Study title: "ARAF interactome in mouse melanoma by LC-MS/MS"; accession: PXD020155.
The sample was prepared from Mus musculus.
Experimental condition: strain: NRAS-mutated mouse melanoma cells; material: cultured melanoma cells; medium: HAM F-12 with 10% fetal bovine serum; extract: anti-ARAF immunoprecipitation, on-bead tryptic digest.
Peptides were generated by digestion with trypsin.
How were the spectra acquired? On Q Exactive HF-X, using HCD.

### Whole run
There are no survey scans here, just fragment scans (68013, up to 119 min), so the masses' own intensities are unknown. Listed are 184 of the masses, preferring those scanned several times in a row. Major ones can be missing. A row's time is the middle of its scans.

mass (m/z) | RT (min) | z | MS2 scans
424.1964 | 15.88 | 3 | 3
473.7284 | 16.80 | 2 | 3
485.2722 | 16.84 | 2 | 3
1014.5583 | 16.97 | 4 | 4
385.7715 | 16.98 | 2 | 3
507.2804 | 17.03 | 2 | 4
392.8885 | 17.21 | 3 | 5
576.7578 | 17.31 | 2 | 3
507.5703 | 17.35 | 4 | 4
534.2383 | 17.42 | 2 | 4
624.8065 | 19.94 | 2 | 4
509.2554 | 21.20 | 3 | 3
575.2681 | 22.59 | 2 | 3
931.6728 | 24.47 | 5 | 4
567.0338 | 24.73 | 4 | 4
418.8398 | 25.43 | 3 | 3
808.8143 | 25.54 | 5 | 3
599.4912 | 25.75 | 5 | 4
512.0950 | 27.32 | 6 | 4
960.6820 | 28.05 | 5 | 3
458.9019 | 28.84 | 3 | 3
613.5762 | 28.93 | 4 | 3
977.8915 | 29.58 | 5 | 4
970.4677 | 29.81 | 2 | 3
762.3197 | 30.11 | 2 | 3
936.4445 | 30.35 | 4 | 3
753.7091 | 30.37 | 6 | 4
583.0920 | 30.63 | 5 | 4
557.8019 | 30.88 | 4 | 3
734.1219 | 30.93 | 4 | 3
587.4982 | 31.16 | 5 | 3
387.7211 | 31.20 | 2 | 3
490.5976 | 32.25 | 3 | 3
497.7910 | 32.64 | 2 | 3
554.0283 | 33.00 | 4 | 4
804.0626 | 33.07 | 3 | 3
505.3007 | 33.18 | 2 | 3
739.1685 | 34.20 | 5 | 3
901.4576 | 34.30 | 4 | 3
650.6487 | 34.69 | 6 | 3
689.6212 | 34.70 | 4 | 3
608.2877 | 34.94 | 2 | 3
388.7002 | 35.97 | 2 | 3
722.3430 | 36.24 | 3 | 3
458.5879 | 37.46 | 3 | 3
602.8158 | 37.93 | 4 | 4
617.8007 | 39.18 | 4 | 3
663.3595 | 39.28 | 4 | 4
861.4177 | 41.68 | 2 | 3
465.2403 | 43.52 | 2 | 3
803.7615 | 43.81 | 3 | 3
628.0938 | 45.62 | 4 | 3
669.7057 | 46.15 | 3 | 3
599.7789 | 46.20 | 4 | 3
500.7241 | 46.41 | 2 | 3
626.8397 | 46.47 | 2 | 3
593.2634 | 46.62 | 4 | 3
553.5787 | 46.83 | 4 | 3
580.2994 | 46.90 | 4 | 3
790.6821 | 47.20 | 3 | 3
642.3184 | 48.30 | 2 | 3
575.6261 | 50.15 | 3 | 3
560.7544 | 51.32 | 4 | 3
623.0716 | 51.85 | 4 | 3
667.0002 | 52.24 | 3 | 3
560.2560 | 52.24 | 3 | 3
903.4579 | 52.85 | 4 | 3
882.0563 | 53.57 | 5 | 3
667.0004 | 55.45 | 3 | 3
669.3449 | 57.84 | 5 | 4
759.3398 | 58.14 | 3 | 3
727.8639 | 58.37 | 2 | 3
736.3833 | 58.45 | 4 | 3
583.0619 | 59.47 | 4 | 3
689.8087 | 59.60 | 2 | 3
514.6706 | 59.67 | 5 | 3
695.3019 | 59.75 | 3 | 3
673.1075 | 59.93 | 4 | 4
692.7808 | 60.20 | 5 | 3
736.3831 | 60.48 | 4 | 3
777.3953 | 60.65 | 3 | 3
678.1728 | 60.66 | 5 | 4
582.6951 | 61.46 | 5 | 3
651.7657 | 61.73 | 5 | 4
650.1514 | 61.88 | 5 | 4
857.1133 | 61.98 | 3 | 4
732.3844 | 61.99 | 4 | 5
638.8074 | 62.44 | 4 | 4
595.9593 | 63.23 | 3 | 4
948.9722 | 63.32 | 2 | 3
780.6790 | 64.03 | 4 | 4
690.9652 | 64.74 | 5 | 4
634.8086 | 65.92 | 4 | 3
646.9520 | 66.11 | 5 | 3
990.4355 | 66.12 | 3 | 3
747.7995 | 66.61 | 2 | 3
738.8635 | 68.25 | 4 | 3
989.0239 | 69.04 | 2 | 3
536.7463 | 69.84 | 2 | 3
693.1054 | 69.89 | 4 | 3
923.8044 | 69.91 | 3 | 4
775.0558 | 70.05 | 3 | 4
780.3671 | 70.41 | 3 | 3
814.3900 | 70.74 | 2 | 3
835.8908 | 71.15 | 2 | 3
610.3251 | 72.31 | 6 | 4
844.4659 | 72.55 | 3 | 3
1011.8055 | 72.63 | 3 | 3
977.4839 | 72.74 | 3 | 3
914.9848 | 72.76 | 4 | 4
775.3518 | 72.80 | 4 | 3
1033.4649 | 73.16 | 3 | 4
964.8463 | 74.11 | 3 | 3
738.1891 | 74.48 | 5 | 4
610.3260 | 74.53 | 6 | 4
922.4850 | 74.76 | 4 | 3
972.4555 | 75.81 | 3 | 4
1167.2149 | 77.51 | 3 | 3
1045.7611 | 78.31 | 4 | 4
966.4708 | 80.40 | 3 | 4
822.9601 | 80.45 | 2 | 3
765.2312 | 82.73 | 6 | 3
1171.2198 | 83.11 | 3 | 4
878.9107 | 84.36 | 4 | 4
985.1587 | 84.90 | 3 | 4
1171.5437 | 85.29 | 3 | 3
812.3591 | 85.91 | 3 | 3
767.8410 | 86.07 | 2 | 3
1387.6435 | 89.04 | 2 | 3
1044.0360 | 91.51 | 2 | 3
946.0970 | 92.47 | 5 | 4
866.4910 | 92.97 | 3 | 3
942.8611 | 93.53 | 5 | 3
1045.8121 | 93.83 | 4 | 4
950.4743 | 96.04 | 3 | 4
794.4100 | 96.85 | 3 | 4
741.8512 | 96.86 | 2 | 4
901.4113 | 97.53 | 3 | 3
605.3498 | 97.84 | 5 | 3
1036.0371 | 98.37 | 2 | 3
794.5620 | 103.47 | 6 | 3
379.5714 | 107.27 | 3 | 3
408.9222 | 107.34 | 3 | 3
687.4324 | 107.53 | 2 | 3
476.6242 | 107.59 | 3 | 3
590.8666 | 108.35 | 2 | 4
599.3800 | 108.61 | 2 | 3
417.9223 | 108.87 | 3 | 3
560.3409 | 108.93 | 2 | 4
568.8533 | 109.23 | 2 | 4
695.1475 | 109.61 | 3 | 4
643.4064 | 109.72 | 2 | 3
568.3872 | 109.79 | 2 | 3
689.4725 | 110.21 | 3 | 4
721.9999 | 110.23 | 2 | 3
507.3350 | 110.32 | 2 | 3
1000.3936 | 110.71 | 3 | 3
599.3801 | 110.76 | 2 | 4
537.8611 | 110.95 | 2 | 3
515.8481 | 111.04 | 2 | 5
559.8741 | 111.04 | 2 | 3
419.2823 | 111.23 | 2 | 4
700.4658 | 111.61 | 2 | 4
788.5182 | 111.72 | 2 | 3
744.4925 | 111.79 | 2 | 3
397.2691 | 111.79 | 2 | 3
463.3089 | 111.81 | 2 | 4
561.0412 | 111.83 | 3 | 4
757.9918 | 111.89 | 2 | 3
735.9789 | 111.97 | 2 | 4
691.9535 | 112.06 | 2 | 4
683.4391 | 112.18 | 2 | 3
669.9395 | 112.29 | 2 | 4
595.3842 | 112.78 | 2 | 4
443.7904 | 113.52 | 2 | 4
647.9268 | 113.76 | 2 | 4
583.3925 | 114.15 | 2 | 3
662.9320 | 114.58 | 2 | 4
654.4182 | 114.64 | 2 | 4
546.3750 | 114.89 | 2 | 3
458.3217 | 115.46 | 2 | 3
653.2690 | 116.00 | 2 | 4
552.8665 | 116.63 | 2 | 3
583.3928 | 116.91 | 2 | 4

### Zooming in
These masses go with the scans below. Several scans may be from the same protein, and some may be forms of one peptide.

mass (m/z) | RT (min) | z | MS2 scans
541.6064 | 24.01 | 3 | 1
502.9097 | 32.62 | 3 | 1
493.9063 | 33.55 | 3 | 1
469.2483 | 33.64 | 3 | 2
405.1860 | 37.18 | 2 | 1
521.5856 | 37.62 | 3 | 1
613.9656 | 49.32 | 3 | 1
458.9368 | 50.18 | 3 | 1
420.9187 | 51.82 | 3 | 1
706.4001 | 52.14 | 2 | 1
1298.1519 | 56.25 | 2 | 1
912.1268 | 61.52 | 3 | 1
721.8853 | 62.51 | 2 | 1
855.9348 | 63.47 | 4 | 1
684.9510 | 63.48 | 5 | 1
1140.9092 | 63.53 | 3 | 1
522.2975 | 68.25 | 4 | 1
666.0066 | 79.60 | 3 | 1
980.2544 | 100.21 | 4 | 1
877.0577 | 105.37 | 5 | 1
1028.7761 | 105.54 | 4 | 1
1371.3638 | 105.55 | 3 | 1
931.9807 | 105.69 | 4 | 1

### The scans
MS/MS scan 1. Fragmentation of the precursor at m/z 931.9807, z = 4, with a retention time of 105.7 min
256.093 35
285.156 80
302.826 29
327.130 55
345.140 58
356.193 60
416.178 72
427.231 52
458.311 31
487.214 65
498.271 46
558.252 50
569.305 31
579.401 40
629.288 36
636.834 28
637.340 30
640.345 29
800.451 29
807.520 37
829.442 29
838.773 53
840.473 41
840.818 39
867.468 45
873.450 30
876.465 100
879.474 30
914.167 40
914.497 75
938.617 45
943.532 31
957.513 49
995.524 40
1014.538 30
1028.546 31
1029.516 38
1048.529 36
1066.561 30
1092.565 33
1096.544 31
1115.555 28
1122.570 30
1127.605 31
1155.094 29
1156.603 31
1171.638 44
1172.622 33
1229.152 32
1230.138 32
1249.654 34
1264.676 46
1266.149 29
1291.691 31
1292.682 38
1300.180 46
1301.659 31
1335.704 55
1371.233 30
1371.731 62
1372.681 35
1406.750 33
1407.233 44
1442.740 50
Proposed peptides:
- (+42.01)-GSSAAAAAAAAAAAAAADSAQWLSVKEETIFLHDGLIR, probability 90%
Peak annotations:
| m/z | ion |
|---|---|
| 256.093 | b3-H2O |
| 285.156 | internal AAAA |
| 327.130 | b4-H2O |
| 345.140 | b4 |
| 416.178 | b5 |
| 458.311 | y4 |
| 487.214 | b6 |
| 558.252 | b7 |
| 629.288 | b8 |
| 914.497 | y25+++ |
| 1028.546 | y17++ |
| 1127.605 | y34+++ |
| 1171.638 | y20++ |
| 1229.152 | y21++ |
| 1264.676 | y22++ |
| 1291.691 | y23-NH3++ |
| 1300.180 | y23++ |
| 1335.704 | y24++ |
| 1371.233 | y25++ |
| 1371.731 | y25++ isotope |
| 1406.750 | y26++ |
| 1442.740 | y12 |

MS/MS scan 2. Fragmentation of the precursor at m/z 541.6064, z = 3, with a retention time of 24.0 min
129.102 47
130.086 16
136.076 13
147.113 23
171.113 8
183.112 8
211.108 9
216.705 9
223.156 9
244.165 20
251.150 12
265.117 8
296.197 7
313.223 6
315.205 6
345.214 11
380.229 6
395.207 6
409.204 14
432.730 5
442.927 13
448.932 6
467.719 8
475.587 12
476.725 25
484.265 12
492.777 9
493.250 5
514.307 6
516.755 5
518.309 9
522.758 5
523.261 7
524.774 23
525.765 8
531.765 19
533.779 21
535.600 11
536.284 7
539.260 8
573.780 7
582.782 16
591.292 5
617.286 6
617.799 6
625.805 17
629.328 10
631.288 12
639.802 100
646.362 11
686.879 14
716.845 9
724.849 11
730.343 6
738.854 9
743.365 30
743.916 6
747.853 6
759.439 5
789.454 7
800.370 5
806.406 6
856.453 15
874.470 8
Proposed peptides:
- RGGNRFEPYSNPTK, probability 90%
Peak annotations:
| m/z | ion |
|---|---|
| 129.102 | y1-H2O |
| 130.086 | y1-NH3 |
| 136.076 | Imm-Y |
| 147.113 | y1 |
| 345.214 | y3 |
| 409.204 | b7++ |
| 535.600 | p-H2O+++ |
| 539.260 | b9++ |
| 573.780 | b10-H2O++ |
| 582.782 | b10++ |
| 631.288 | b11-NH3++ |
| 639.802 | b11++ |
| 724.849 | y13-H2O++ |
| 730.343 | b13-NH3++ |
| 738.854 | b13++ |
| 800.370 | b7-NH3 |
| 806.406 | y7 |

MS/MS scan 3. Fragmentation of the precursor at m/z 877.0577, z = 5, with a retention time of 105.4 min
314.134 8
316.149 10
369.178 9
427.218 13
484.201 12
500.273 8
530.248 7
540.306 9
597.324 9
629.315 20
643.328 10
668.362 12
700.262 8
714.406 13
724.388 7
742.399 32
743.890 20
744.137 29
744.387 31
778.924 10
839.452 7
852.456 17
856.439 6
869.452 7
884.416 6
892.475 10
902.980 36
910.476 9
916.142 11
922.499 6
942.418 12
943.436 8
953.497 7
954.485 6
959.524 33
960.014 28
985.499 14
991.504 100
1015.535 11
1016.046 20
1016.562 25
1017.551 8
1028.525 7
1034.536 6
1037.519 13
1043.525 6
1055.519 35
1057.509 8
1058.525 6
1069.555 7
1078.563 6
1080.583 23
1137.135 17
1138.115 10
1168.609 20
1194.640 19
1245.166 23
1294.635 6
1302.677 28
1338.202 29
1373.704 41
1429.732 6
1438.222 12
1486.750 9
Proposed peptides:
- VTDLAELPSEILGAPEAADTDLEILTFETKNPTELAERLR, probability 99%
Peak annotations:
| m/z | ion |
|---|---|
| 314.134 | internal PSE |
| 316.149 | b3 |
| 369.178 | internal APEA |
| 427.218 | internal ELPS |
| 484.201 | internal PEAAD |
| 500.273 | b5 |
| 597.324 | internal PSEILG |
| 629.315 | b6 |
| 714.406 | y12++ |
| 724.388 | b7-H2O |
| 742.399 | b7 |
| 778.924 | y13++ |
| 839.452 | b8 |
| 852.456 | y14++ |
| 892.475 | y23+++ |
| 902.980 | y15++ |
| 916.142 | y24+++ |
| 959.524 | y16++ |
| 991.504 | y26+++ |
| 1016.046 | y17++ |
| 1037.519 | b10-H2O |
| 1055.519 | b10 |
| 1080.583 | y18++ |
| 1137.135 | y19++ |
| 1168.609 | b11 |
| 1194.640 | y20++ |
| 1245.166 | y21++ |
| 1302.677 | y22++ |
| 1338.202 | y23++ |
| 1373.704 | y24++ |
| 1429.732 | y25-NH3++ |
| 1438.222 | y25++ |
| 1486.750 | y26++ |

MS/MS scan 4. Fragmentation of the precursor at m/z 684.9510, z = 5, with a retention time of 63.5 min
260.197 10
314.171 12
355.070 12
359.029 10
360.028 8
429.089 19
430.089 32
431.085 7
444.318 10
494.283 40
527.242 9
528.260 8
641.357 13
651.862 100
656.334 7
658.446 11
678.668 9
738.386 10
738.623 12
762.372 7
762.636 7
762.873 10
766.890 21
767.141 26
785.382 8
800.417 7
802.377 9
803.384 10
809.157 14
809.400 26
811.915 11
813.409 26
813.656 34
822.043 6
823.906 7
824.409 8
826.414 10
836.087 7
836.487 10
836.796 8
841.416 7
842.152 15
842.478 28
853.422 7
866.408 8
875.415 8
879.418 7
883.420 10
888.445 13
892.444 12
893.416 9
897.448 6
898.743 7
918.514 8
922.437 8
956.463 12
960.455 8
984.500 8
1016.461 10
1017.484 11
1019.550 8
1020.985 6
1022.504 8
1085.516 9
Proposed peptides:
- GLWNAQRQLALEEQHEREGSGDEETLALLK, probability 90%
Peak annotations:
| m/z | ion |
|---|---|
| 260.197 | y2 |
| 444.318 | y4 |
| 658.446 | y6 |
| 785.382 | y21+++ |
| 809.400 | b7-NH3 |
| 823.906 | y15++ |
| 824.409 | y15++ isotope |
| 826.414 | b7 |
| 879.418 | b15-NH3++ |
| 883.420 | y16-H2O++ |
| 892.444 | y16++ |
| 956.463 | y17++ |
| 1020.985 | y18++ |
| 1085.516 | y19++ |

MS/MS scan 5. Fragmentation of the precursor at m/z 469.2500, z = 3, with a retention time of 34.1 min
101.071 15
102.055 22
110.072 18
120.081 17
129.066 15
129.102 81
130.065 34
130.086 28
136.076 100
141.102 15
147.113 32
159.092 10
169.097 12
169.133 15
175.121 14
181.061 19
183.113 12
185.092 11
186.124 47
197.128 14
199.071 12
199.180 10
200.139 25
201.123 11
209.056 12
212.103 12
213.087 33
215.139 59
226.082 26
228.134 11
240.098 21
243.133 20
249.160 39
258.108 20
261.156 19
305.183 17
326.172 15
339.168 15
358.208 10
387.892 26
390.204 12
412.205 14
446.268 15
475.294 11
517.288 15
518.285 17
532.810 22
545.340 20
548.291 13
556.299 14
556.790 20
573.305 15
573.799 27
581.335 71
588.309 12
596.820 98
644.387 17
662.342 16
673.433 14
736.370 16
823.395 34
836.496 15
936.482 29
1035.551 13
Proposed peptides:
- LEQVLSSMKENK, probability 99%
Peak annotations:
| m/z | ion |
|---|---|
| 101.071 | Imm-Q |
| 102.055 | Imm-E |
| 129.102 | y1-H2O |
| 130.086 | y1-NH3 |
| 147.113 | y1 |
| 215.139 | a2 |
| 243.133 | b2 |
| 261.156 | y2 |
| 390.204 | y3 |
| 412.205 | y7++ |
| 518.285 | y4 |
| 573.305 | b10++ |
| 573.799 | y10-NH3++ |
| 736.370 | y6 |
| 823.395 | y7 |
| 936.482 | y8 |
| 1035.551 | y9 |

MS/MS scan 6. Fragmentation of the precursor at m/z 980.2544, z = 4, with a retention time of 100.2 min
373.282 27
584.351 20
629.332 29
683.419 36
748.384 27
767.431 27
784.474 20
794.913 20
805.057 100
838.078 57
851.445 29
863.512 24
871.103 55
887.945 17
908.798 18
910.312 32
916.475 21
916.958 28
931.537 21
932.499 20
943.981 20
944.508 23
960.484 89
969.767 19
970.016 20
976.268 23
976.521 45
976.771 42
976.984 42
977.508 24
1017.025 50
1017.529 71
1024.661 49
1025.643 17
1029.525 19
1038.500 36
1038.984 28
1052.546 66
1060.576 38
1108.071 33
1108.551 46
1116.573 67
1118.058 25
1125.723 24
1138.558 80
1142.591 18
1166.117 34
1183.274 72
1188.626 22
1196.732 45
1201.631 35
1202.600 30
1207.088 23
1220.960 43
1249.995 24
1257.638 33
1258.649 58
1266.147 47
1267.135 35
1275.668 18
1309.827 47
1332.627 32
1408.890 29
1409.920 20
Proposed peptides:
- SRGIGIVTFEQSIEAVQ(-17.03)AISM(+15.99)FNGQLLFDRPMHVK, probability 25%
- SRGIGIVTFEQSIEAVQAISM(+15.99)FN(-17.03)GQLLFDRPMHVK, probability 5%
The fragments leave the site open.
Peak annotations, taking the likeliest candidate:
| m/z | ion |
|---|---|
| 584.351 | b6 |
| 629.332 | b12-H2O++ |
| 683.419 | b7 |
| 767.431 | y6 |
| 784.474 | b8 |
| 794.913 | b15++ |
| 851.445 | y14++ |
| 931.537 | b9 |
| 1029.525 | y8 |
| 1060.576 | b10 |
| 1142.591 | y9 |
| 1188.626 | b11 |
| 1257.638 | b12-H2O |
| 1258.649 | b12-NH3 |
| 1275.668 | b12 |

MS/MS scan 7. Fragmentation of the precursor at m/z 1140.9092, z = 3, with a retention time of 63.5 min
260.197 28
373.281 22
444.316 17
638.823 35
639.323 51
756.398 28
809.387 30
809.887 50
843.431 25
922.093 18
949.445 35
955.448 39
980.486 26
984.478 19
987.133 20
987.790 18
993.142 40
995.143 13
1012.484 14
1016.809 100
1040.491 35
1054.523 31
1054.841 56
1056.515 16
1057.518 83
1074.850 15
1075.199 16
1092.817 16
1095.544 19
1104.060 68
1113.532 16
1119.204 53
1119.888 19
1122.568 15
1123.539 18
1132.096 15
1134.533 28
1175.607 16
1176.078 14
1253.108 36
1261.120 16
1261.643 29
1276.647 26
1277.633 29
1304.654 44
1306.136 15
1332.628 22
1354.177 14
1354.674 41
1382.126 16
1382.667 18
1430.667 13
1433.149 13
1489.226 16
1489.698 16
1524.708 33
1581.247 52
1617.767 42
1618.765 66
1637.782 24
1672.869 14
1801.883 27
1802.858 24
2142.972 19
Proposed peptides:
- GLWNAQRQLALEEQHEREGSGDEETLALLK, probability 60%
Peak annotations:
| m/z | ion |
|---|---|
| 260.197 | y2 |
| 373.281 | y3 |
| 444.316 | y4 |
| 809.387 | b7-NH3 |
| 1012.484 | y18-NH3++ |
| 1123.539 | b19++ |
| 1175.607 | y11 |
| 1253.108 | b22++ |
| 1382.126 | b24++ |
| 1489.226 | b26++ |
| 1524.708 | b27++ |
| 1581.247 | b28++ |
| 1637.782 | b29++ |

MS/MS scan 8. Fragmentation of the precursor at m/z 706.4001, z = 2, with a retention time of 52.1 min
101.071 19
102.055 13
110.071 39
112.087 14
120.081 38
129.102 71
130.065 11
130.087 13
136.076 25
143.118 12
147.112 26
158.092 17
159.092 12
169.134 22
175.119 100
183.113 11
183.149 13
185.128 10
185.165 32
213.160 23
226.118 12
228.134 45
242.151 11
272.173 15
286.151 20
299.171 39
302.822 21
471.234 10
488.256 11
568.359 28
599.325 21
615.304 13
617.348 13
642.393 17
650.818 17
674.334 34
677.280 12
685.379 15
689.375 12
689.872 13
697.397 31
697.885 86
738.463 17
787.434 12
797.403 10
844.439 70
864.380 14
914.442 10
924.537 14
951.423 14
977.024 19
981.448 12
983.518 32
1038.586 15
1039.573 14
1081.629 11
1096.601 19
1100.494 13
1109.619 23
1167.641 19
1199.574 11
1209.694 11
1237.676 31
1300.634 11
Proposed peptides:
- LNALRGLWNAQR, probability 99%
Peak annotations:
| m/z | ion |
|---|---|
| 101.071 | Imm-Q |
| 112.087 | Imm-R-NH3 |
| 158.092 | y1-NH3 |
| 159.092 | Imm-W |
| 175.119 | y1 |
| 185.128 | internal AL |
| 228.134 | b2 |
| 286.151 | y2-NH3 |
| 299.171 | b3 |
| 471.234 | y4-NH3 |
| 488.256 | y4 |
| 568.359 | b5 |
| 674.334 | y5 |
| 697.397 | p-H2O++ |
| 697.885 | p-NH3++ |
| 738.463 | b7 |
| 844.439 | y7 |
| 924.537 | b8 |
| 983.518 | y8-NH3 |
| 1038.586 | b9 |
| 1081.629 | a10 |
| 1096.601 | y9-NH3 |
| 1109.619 | b10 |
| 1167.641 | y10-NH3 |
| 1237.676 | b11 |

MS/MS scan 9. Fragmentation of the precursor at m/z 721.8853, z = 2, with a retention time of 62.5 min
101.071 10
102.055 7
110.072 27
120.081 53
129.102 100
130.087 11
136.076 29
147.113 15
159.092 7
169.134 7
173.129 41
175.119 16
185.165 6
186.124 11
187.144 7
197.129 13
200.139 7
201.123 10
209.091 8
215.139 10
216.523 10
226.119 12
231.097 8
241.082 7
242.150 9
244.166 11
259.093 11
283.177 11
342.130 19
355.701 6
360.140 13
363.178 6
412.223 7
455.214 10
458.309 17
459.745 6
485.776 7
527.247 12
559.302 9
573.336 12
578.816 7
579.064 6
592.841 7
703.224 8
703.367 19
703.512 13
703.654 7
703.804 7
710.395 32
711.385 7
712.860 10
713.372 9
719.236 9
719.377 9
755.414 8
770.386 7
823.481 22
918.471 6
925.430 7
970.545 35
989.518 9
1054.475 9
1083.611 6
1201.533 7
Proposed peptides:
- EETIFLHDGLIR, probability 99%
Peak annotations:
| m/z | ion |
|---|---|
| 102.055 | a1 |
| 110.072 | Imm-H |
| 120.081 | Imm-F |
| 175.119 | y1 |
| 231.097 | a2 |
| 241.082 | b2-H2O |
| 259.093 | b2 |
| 342.130 | b3-H2O |
| 355.701 | y6++ |
| 360.140 | b3 |
| 455.214 | b4-H2O |
| 458.309 | y4 |
| 485.776 | y8++ |
| 573.336 | y5 |
| 592.841 | y10++ |
| 710.395 | y6 |
| 713.372 | p-NH3++ |
| 823.481 | y7 |
| 970.545 | y8 |

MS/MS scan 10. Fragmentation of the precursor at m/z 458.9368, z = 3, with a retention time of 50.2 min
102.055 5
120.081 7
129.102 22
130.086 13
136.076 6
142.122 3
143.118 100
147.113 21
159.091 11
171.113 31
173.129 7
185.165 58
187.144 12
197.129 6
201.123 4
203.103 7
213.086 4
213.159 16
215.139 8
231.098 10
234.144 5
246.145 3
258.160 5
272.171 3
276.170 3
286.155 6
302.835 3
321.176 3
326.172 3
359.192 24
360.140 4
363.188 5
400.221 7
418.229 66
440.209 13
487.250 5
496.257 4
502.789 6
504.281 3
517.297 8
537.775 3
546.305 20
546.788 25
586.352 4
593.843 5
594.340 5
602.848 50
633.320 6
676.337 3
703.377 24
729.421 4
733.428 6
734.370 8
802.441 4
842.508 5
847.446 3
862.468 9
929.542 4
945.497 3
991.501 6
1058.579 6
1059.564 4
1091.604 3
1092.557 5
Proposed peptides:
- AVLSSLRTALSEK, probability 90%
Peak annotations:
| m/z | ion |
|---|---|
| 102.055 | Imm-E |
| 129.102 | y1-H2O |
| 130.086 | y1-NH3 |
| 143.118 | a2 |
| 147.113 | y1 |
| 171.113 | b2 |
| 363.188 | y3 |
| 502.789 | y9++ |
| 546.305 | y10++ |
| 593.843 | y11-H2O++ |
| 594.340 | y11-NH3++ |
| 602.848 | y11++ |
| 1091.604 | y10 |
Another precursor seems to contribute: LVWVPSSK [z=2] - b2 213.159, y2 234.144, y3 321.176, y4 418.229, y5 517.297, y6 703.377, y7 802.441

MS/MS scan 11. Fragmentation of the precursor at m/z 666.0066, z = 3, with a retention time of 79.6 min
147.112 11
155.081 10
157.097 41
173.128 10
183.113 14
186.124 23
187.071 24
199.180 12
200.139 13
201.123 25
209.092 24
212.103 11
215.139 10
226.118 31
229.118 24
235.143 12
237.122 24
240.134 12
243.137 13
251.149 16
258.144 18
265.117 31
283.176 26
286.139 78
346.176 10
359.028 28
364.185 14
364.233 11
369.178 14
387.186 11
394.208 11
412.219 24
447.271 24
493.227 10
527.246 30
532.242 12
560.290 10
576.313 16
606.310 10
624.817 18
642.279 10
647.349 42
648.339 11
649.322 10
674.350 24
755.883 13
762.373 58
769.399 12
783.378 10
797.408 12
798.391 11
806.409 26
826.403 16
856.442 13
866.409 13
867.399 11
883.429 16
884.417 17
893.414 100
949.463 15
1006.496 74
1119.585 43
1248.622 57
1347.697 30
Proposed peptides:
- VGEVTYVELLMDAEGKSR, probability 99%
Peak annotations:
| m/z | ion |
|---|---|
| 157.097 | b2 |
| 173.128 | internal VT-CO |
| 183.113 | internal VT-H2O |
| 186.124 | internal GK |
| 187.071 | internal GE |
| 201.123 | internal VT |
| 229.118 | internal EV |
| 237.122 | internal TY-CO |
| 258.144 | a3 |
| 265.117 | internal TY |
| 286.139 | b3 |
| 346.176 | internal VTY-H2O |
| 364.185 | internal VTY |
| 387.186 | internal GEVT |
| 447.271 | y4 |
| 493.227 | internal EVTY |
| 560.290 | y10++ |
| 576.313 | y5 |
| 624.817 | y11++ |
| 647.349 | y6 |
| 649.322 | b6 |
| 674.350 | y12++ |
| 755.883 | y13++ |
| 762.373 | y7 |
| 797.408 | y14-H2O++ |
| 806.409 | y14++ |
| 893.414 | y8 |
| 1006.496 | y9 |
| 1119.585 | y10 |
| 1248.622 | y11 |
| 1347.697 | y12 |

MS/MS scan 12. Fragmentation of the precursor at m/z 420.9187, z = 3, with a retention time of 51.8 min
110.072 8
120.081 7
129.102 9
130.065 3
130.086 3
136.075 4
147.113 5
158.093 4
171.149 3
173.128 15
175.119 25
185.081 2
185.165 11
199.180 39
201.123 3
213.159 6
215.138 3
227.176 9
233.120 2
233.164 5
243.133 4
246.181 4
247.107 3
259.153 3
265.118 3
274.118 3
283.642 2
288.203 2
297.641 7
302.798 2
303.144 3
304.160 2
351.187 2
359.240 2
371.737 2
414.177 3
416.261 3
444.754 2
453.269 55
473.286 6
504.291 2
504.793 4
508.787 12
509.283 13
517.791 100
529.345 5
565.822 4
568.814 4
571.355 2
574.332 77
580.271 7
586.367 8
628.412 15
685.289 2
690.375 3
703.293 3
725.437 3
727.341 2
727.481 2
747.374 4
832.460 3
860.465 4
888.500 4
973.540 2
Proposed peptides:
- LLEYRLNALR, probability 99%
Peak annotations:
| m/z | ion |
|---|---|
| 136.075 | Imm-Y |
| 158.093 | y1-NH3 |
| 175.119 | y1 |
| 199.180 | a2 |
| 215.138 | internal LE-CO |
| 227.176 | b2 |
| 243.133 | internal LE |
| 288.203 | y2 |
| 359.240 | y3 |
| 371.737 | y6++ |
| 444.754 | y7-NH3++ |
| 453.269 | y7++ |
| 473.286 | y4 |
| 508.787 | y8-H2O++ |
| 517.791 | y8++ |
| 565.822 | y9-NH3++ |
| 574.332 | y9++ |
| 586.367 | y5 |
| 725.437 | y6-NH3 |
| 888.500 | y7-NH3 |
| 973.540 | b8 |

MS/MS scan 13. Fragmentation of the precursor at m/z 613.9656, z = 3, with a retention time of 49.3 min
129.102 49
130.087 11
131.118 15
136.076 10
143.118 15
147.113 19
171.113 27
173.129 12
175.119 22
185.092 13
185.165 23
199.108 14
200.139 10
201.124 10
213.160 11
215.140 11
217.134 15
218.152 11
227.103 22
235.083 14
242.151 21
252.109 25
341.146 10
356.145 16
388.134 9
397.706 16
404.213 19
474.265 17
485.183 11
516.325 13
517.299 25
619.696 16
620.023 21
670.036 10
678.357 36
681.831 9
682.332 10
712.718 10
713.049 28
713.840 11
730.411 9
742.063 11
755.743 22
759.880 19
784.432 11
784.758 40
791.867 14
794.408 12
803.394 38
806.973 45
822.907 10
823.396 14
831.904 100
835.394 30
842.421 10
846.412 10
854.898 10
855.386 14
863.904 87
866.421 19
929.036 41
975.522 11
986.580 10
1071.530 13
Proposed peptides:
- IGSGVERM(+15.99)GAGMGFGLER, probability 98%
Peak annotations:
| m/z | ion |
|---|---|
| 143.118 | a2 |
| 171.113 | b2 |
| 175.119 | y1 |
| 474.265 | y4 |
| 678.357 | y6 |
| 681.831 | y13-CH4SO++ |
| 682.332 | y13-CH4SO++ isotope |
| 713.840 | y13++ |
| 803.394 | y16-CH4SO++ |
| 831.904 | y17-CH4SO++ |
| 835.394 | y16++ |
| 846.412 | b8 |
| 854.898 | y17-H2O++ |
| 855.386 | y17-NH3++ |
| 863.904 | y17++ |
| 866.421 | y8 |

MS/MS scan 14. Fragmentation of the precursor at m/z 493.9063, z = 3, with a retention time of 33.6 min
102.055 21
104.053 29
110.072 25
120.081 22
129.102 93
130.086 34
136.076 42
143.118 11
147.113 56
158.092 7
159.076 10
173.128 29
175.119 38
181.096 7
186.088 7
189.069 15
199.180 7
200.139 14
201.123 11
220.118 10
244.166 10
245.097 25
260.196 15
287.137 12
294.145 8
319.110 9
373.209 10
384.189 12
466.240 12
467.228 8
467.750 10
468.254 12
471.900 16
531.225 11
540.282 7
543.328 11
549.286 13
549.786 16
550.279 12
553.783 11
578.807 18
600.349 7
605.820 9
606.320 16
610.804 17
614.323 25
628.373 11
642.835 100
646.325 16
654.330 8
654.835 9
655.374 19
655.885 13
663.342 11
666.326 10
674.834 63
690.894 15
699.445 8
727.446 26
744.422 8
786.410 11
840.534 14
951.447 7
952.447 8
Proposed peptides:
- MGANSLERM(+15.99)GLER, probability 90%
Peak annotations:
| m/z | ion |
|---|---|
| 102.055 | Imm-E |
| 104.053 | Imm-M |
| 158.092 | y1-NH3 |
| 175.119 | y1 |
| 189.069 | b2 |
| 287.137 | y2-NH3 |
| 553.783 | y9++ |
| 578.807 | y10-CH4SO++ |
| 610.804 | y10++ |
| 614.323 | y11-CH4SO++ |
| 642.835 | y12-CH4SO++ |
| 646.325 | y11++ |
| 666.326 | y12-NH3++ |
| 674.834 | y12++ |

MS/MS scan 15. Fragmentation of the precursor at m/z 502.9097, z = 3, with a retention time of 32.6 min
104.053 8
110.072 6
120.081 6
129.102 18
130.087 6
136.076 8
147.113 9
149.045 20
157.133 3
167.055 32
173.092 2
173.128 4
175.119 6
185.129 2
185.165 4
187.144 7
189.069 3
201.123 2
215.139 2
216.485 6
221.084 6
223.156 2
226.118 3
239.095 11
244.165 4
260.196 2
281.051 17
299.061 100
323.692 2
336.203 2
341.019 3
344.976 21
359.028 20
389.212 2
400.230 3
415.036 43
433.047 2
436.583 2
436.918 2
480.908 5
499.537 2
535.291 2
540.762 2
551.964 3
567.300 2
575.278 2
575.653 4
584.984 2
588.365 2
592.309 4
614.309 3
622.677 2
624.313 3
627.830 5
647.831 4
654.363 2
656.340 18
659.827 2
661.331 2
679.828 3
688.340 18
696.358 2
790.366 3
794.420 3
Proposed peptides:
- MGANNLERM(+15.99)GLER, probability 90%
Peak annotations:
| m/z | ion |
|---|---|
| 104.053 | Imm-M |
| 175.119 | y1 |
| 189.069 | b2 |
| 389.212 | y6++ |
| 592.309 | y10-CH4SO++ |
| 624.313 | y10++ |
| 627.830 | y11-CH4SO++ |
| 656.340 | y12-CH4SO++ |
| 659.827 | y11++ |
| 679.828 | y12-NH3++ |
| 688.340 | y12++ |

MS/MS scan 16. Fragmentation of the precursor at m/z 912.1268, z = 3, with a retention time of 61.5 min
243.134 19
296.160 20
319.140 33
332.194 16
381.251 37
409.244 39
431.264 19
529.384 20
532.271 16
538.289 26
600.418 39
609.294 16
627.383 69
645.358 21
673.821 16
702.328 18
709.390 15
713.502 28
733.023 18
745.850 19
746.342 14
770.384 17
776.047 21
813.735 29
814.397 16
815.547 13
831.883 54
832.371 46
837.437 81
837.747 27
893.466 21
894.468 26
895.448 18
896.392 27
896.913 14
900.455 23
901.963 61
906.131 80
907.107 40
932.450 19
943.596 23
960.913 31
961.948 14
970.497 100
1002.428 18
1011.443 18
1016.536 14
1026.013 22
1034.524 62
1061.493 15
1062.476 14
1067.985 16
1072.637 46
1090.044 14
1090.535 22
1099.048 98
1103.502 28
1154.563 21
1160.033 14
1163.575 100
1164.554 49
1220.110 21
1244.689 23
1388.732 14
Proposed peptides:
- (-17.03)-QLALEEQHEREGSGDEETLALLKR, probability 99%
Peak annotations:
| m/z | ion |
|---|---|
| 243.134 | internal LE |
| 296.160 | b3 |
| 381.251 | a4 |
| 409.244 | b4 |
| 529.384 | y4 |
| 538.289 | b5 |
| 600.418 | y5 |
| 609.294 | b10++ |
| 673.821 | b11++ |
| 702.328 | b12++ |
| 713.502 | y6 |
| 745.850 | b13++ |
| 831.883 | b15++ |
| 837.437 | y15++ |
| 893.466 | y16-NH3++ |
| 896.392 | b16++ |
| 901.963 | y16++ |
| 906.131 | p-H2O+++ |
| 932.450 | b8 |
| 943.596 | y8 |
| 960.913 | b17++ |
| 970.497 | y17++ |
| 1002.428 | b18-H2O++ |
| 1011.443 | b18++ |
| 1026.013 | y18-NH3++ |
| 1034.524 | y18++ |
| 1061.493 | b9 |
| 1067.985 | b19++ |
| 1072.637 | y9 |
| 1090.044 | y19-H2O++ |
| 1090.535 | y19-NH3++ |
| 1099.048 | y19++ |
| 1103.502 | b20++ |
| 1154.563 | y20-H2O++ |
| 1160.033 | b21++ |
| 1163.575 | y20++ |
| 1220.110 | y21++ |
| 1244.689 | y11 |
| 1388.732 | y13 |

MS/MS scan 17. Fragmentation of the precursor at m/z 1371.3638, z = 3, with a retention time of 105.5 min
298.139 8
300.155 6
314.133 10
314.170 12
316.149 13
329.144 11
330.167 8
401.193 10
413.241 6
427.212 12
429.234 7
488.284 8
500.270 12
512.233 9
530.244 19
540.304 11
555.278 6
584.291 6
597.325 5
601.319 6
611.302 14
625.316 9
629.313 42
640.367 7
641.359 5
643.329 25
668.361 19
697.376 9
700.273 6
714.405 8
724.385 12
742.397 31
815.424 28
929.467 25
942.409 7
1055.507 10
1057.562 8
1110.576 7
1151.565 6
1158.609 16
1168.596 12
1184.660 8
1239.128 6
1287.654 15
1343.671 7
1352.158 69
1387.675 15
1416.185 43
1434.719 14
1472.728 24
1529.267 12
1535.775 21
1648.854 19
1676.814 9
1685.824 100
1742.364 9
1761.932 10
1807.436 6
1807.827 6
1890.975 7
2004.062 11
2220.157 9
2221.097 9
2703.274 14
Against scan 3, the neutral mass is about 269.18 Da lighter. Recurring here: scan 3's b3, b5, b6, b7 and b11. Shifted by that mass, divided by the ion's charge: that scan's y21++ to 1110.576 (y19++ here), y24++ to 1239.128 (y22++ here), y26++ to 1352.158 (y24++ here).
Proposed peptides:
- VTDLAELPSEILGAPEAADTDLEILTFETKNPTELAER, probability 99%
Peak annotations:
| m/z | ion |
|---|---|
| 298.139 | b3-H2O |
| 300.155 | internal DLA |
| 314.133 | internal PSE |
| 314.170 | internal LAE |
| 316.149 | b3 |
| 330.167 | internal TDL |
| 413.241 | internal EILG |
| 429.234 | b4 |
| 488.284 | y4 |
| 500.270 | b5 |
| 540.304 | internal PSEIL |
| 597.325 | internal PSEILG |
| 601.319 | a6 |
| 611.302 | b6-H2O |
| 629.313 | b6 |
| 714.405 | a7 |
| 724.385 | b7-H2O |
| 742.397 | b7 |
| 815.424 | y7 |
| 929.467 | y8 |
| 1057.562 | y9 |
| 1110.576 | y19++ |
| 1158.609 | y10 |
| 1168.596 | b11 |
| 1239.128 | y22++ |
| 1287.654 | y11 |
| 1343.671 | y24-NH3++ |
| 1352.158 | y24++ |
| 1387.675 | y25++ |
| 1416.185 | y26++ |
| 1434.719 | y12 |
| 1472.728 | y27++ |
| 1529.267 | y28++ |
| 1535.775 | y13 |
| 1648.854 | y14 |
| 1685.824 | y31++ |
| 1742.364 | y32++ |
| 1761.932 | y15 |
| 1890.975 | y16 |
| 2004.062 | y17 |
| 2220.157 | y19 |

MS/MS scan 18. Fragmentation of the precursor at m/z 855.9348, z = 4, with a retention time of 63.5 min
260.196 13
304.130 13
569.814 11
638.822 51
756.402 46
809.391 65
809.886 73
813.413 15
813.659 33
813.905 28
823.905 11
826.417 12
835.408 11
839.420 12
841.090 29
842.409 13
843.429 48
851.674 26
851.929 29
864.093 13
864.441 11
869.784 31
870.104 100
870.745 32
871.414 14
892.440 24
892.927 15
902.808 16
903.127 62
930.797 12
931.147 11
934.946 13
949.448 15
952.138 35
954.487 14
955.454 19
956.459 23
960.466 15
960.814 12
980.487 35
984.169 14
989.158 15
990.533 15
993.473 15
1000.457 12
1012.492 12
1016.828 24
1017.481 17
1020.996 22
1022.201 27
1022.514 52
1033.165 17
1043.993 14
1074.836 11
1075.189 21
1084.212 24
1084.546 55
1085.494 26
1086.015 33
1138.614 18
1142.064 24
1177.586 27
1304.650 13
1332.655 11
Same neutral mass as scan 4, in a different charge state and at about the same time. Shared peaks include that scan's b7, y2, y15++, y16++, y17++ and y18++.
Proposed peptides:
- GLWNAQRQLALEEQHEREGSGDEETLALLK, probability 90%
Peak annotations:
| m/z | ion |
|---|---|
| 260.196 | y2 |
| 569.814 | b10++ |
| 809.391 | b7-NH3 |
| 813.413 | y28++++ |
| 813.659 | y28++++ isotope |
| 813.905 | y28++++ 2nd isotope |
| 823.905 | y15++ |
| 826.417 | b7 |
| 851.674 | p-NH3++++ |
| 851.929 | p-NH3++++ isotope |
| 892.440 | y16++ |
| 954.487 | b8 |
| 955.454 | b25+++ |
| 956.459 | y17++ |
| 984.169 | y26+++ |
| 1012.492 | y18-NH3++ |
| 1016.828 | b27+++ |
| 1020.996 | y18++ |
| 1022.201 | y27+++ |
| 1084.212 | y28+++ |
| 1084.546 | y28+++ isotope |
| 1138.614 | b10 |
| 1142.064 | y20++ |
| 1177.586 | y21++ |

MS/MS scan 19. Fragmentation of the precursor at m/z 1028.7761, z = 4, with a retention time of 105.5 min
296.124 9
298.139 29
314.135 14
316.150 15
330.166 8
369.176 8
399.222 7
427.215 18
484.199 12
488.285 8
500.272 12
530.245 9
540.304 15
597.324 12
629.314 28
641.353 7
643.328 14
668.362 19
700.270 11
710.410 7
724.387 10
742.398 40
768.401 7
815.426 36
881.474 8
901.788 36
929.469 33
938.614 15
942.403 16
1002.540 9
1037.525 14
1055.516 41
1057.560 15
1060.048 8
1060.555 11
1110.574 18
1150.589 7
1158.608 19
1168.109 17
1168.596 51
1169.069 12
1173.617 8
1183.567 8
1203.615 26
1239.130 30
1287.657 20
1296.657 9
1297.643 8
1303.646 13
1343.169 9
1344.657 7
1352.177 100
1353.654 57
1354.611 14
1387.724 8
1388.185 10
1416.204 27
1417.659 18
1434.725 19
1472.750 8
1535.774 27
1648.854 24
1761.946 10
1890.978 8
Same neutral mass as scan 17, in a different charge state and at about the same time. The peaks in common include that scan's y14, y15, y16, y19++, y22++, y24++, y26++ and y27++.
Proposed peptides:
- VTDLAELPSEILGAPEAADTDLEILTFETKNPTELAER, probability 99%
Peak annotations:
| m/z | ion |
|---|---|
| 296.124 | internal PSE-H2O |
| 298.139 | b3-H2O |
| 314.135 | internal PSE |
| 316.150 | b3 |
| 330.166 | internal TDL |
| 369.176 | internal APEA |
| 488.285 | y4 |
| 500.272 | b5 |
| 540.304 | internal PSEIL |
| 597.324 | internal PSEILG |
| 629.314 | b6 |
| 724.387 | b7-H2O |
| 742.398 | b7 |
| 768.401 | y13++ |
| 815.426 | y7 |
| 881.474 | y15++ |
| 901.788 | y24+++ |
| 929.469 | y8 |
| 1002.540 | y17++ |
| 1037.525 | b10-H2O |
| 1055.516 | b10 |
| 1057.560 | y9 |
| 1060.048 | y18++ |
| 1060.555 | y18++ isotope |
| 1110.574 | y19++ |
| 1150.589 | b11-H2O |
| 1158.608 | y10 |
| 1168.596 | b11 |
| 1203.615 | y21++ |
| 1239.130 | y22++ |
| 1287.657 | y11 |
| 1303.646 | y23++ |
| 1343.169 | y24-H2O++ |
| 1352.177 | y24++ |
| 1416.204 | y26++ |
| 1434.725 | y12 |
| 1472.750 | y27++ |
| 1535.774 | y13 |
| 1648.854 | y14 |
| 1761.946 | y15 |
| 1890.978 | y16 |

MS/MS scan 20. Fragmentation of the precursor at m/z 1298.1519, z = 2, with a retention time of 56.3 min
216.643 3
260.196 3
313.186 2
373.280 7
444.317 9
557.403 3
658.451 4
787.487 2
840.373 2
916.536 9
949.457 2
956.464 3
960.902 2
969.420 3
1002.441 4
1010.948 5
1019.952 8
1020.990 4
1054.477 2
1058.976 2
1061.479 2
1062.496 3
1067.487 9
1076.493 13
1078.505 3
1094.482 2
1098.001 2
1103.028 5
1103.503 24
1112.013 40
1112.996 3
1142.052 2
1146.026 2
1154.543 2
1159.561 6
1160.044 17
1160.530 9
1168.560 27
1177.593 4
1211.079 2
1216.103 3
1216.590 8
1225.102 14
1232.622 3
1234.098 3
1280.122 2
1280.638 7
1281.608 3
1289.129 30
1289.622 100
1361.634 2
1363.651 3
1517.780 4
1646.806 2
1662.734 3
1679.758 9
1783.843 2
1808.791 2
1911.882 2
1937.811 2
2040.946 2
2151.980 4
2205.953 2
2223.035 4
Relative to scan 18, the neutral mass is about 825.42 Da lighter. Shared peaks include scan 18's y2, y17++, y18++, y20++ and y21++. Shifted by that mass: that scan's b10 to 313.186 (b3 here).
Proposed peptides:
- QLALEEQHEREGSGDEETLALLK, probability 99%
Peak annotations:
| m/z | ion |
|---|---|
| 260.196 | y2 |
| 313.186 | b3 |
| 373.280 | y3 |
| 444.317 | y4 |
| 557.403 | y5 |
| 658.451 | y6 |
| 787.487 | y7 |
| 840.373 | b15++ |
| 916.536 | y8 |
| 949.457 | b8 |
| 956.464 | y17++ |
| 960.902 | b17-NH3++ |
| 969.420 | b17++ |
| 1010.948 | b18-H2O++ |
| 1019.952 | b18++ |
| 1020.990 | y18++ |
| 1061.479 | b9-NH3 |
| 1067.487 | b19-H2O++ |
| 1076.493 | b19++ |
| 1078.505 | b9 |
| 1103.503 | b20-NH3++ |
| 1112.013 | b20++ |
| 1142.052 | y20++ |
| 1159.561 | b21-H2O++ |
| 1160.044 | b21-NH3++ |
| 1168.560 | b21++ |
| 1177.593 | y21++ |
| 1216.103 | b22-H2O++ |
| 1216.590 | b10-H2O |
| 1225.102 | b22++ |
| 1232.622 | y12 |
| 1234.098 | y22++ |
| 1289.129 | p-H2O++ |
| 1289.622 | p-NH3++ |
| 1363.651 | b11 |
| 1517.780 | y14 |
| 1646.806 | y15 |
| 1662.734 | b15-NH3 |
| 1679.758 | b15 |
| 1808.791 | b16 |
| 1937.811 | b17 |
| 2040.946 | y18 |
| 2151.980 | b19 |
| 2205.953 | b20-NH3 |
| 2223.035 | b20 |

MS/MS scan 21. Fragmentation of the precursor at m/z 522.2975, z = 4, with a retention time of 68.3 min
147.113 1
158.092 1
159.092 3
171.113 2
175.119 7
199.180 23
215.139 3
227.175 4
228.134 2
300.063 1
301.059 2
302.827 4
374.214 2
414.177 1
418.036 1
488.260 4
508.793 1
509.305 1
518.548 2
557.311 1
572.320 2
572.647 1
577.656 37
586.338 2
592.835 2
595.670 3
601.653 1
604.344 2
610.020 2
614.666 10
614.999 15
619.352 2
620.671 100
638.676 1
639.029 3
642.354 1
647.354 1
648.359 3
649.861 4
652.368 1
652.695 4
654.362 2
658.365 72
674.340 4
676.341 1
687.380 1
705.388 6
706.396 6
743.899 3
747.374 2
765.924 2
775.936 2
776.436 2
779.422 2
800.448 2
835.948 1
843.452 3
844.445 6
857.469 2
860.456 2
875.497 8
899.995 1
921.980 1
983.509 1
Relative to scan 8, this peptide measures about 674.38 Da heavier. Recurring here: that scan's y1, y4, y5 and y7.
Proposed peptides:
- LLEYRLNALRGLWNAQR, probability 99%
Peak annotations:
| m/z | ion |
|---|---|
| 158.092 | y1-NH3 |
| 159.092 | Imm-W |
| 171.113 | internal GL |
| 175.119 | y1 |
| 199.180 | a2 |
| 227.175 | b2 |
| 228.134 | internal LN |
| 374.214 | y3 |
| 488.260 | y4 |
| 577.656 | y14+++ |
| 592.835 | y10++ |
| 620.671 | y15+++ |
| 649.861 | y11++ |
| 658.365 | y16+++ |
| 674.340 | y5 |
| 706.396 | y12++ |
| 775.936 | y13-NH3++ |
| 776.436 | y13-NH3++ isotope |
| 844.445 | y7 |
| 857.469 | y14-NH3++ |
| 921.980 | y15-NH3++ |
| 983.509 | y8-NH3 |

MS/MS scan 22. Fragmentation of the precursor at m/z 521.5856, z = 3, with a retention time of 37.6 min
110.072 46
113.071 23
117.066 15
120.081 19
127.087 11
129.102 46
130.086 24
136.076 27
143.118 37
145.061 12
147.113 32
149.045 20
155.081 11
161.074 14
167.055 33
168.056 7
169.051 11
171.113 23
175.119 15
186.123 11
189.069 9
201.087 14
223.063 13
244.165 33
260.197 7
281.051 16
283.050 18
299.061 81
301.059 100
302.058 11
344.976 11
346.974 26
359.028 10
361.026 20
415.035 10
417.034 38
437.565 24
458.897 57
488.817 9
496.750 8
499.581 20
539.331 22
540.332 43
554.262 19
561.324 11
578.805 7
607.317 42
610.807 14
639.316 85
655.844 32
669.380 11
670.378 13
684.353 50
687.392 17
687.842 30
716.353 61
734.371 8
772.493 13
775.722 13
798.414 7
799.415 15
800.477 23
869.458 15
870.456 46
Proposed peptides:
- MGPGIDRISGAGM(+15.99)ER, probability 99%
Peak annotations:
| m/z | ion |
|---|---|
| 161.074 | a2 |
| 175.119 | y1 |
| 189.069 | b2 |
| 458.897 | y13+++ |
| 496.750 | y9++ |
| 554.262 | y10++ |
| 578.805 | y11-CH4SO++ |
| 607.317 | y12-CH4SO++ |
| 610.807 | y11++ |
| 639.316 | y12++ |
| 655.844 | y13-CH4SO++ |
| 684.353 | y14-CH4SO++ |
| 687.842 | y13++ |
| 716.353 | y14++ |

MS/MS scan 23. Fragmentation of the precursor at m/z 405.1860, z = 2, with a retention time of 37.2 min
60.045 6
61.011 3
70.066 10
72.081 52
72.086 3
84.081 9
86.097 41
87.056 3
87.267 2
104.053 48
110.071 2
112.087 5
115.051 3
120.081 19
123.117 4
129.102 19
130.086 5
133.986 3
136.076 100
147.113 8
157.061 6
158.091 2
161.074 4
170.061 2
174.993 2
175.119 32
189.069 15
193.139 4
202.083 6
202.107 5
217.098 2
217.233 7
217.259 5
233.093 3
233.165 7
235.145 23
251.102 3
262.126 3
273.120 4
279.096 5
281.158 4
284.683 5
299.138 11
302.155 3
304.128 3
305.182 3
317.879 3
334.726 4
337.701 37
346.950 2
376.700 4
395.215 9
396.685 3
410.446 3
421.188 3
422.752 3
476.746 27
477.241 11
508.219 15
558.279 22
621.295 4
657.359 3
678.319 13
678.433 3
Proposed peptides:
- MGLSMDR, probability 95%
Peak annotations:
| m/z | ion |
|---|---|
| 60.045 | Imm-S |
| 86.097 | Imm-L/I |
| 104.053 | Imm-M |
| 112.087 | Imm-R-NH3 |
| 158.091 | y1-NH3 |
| 161.074 | a2 |
| 175.119 | y1 |
| 189.069 | b2 |
| 273.120 | y2-NH3 |
| 302.155 | b3 |
| 421.188 | y3 |
| 508.219 | y4 |
| 621.295 | y5 |
| 678.319 | y6 |

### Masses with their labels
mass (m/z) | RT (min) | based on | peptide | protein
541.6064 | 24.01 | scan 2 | RGGNRFEPYSNPTK | Hnrnpm
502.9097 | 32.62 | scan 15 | MGANNLERM(+15.99)GLER | Hnrnpm
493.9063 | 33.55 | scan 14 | MGANSLERM(+15.99)GLER | Hnrnpm
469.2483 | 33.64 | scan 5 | LEQVLSSMKENK | Idh3b
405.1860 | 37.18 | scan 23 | MGLSMDR | Hnrnpm (or a close relative)
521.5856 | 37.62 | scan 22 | MGPGIDRISGAGM(+15.99)ER | Hnrnpm
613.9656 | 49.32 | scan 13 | IGSGVERM(+15.99)GAGMGFGLER | Hnrnpm
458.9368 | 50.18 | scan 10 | AVLSSLRTALSEK | a variant or close relative of Hectd4
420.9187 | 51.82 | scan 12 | LLEYRLNALR | Hectd4
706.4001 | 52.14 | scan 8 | LNALRGLWNAQR | Hectd4
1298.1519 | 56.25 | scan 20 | QLALEEQHEREGSGDEETLALLK | Hectd4
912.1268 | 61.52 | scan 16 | (-17.03)-QLALEEQHEREGSGDEETLALLKR | Hectd4
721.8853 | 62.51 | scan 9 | EETIFLHDGLIR | Hectd4
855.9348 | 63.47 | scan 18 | GLWNAQRQLALEEQHEREGSGDEETLALLK | Hectd4
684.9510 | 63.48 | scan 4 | GLWNAQRQLALEEQHEREGSGDEETLALLK | Hectd4
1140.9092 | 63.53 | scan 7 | GLWNAQRQLALEEQHEREGSGDEETLALLK (uncertain) | Hectd4, if the peptide is right
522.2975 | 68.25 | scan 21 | LLEYRLNALRGLWNAQR | Hectd4
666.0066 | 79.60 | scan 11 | VGEVTYVELLMDAEGKSR | Hnrnpm
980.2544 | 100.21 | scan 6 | SRGIGIVTFEQSIEAVQ(-17.03)AISM(+15.99)FNGQLLFDRPMHVK (only a guess) | Hnrnpm, if the peptide is right
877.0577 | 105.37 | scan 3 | VTDLAELPSEILGAPEAADTDLEILTFETKNPTELAERLR | Hectd4
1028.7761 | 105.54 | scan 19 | VTDLAELPSEILGAPEAADTDLEILTFETKNPTELAER | Hectd4
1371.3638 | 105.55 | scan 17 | VTDLAELPSEILGAPEAADTDLEILTFETKNPTELAER | Hectd4
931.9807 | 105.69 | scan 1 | (+42.01)-GSSAAAAAAAAAAAAAADSAQWLSVKEETIFLHDGLIR | Hectd4

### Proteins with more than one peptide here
- Scans 1, 3, 4, 8, 9, 10, 12, 16, 17, 18, 19, 20 and 21: 11 peptides of HECT domain E3 ubiquitin protein ligase 4 (Hectd4, E9Q2E4) or of its close relatives. Scan 7 may belong here too.
- Scans 2, 11, 13, 14, 15, 22 and 23: 7 peptides of Heterogeneous nuclear ribonucleoprotein M (Hnrnpm, Q9D0E1). These scans cover residues 55-68, 94-111, 403-417, 478-495, 524-530 and 557-582 of its 729 residues. 1 of the peptides could also come from a close relative. Scan 6 may belong here too.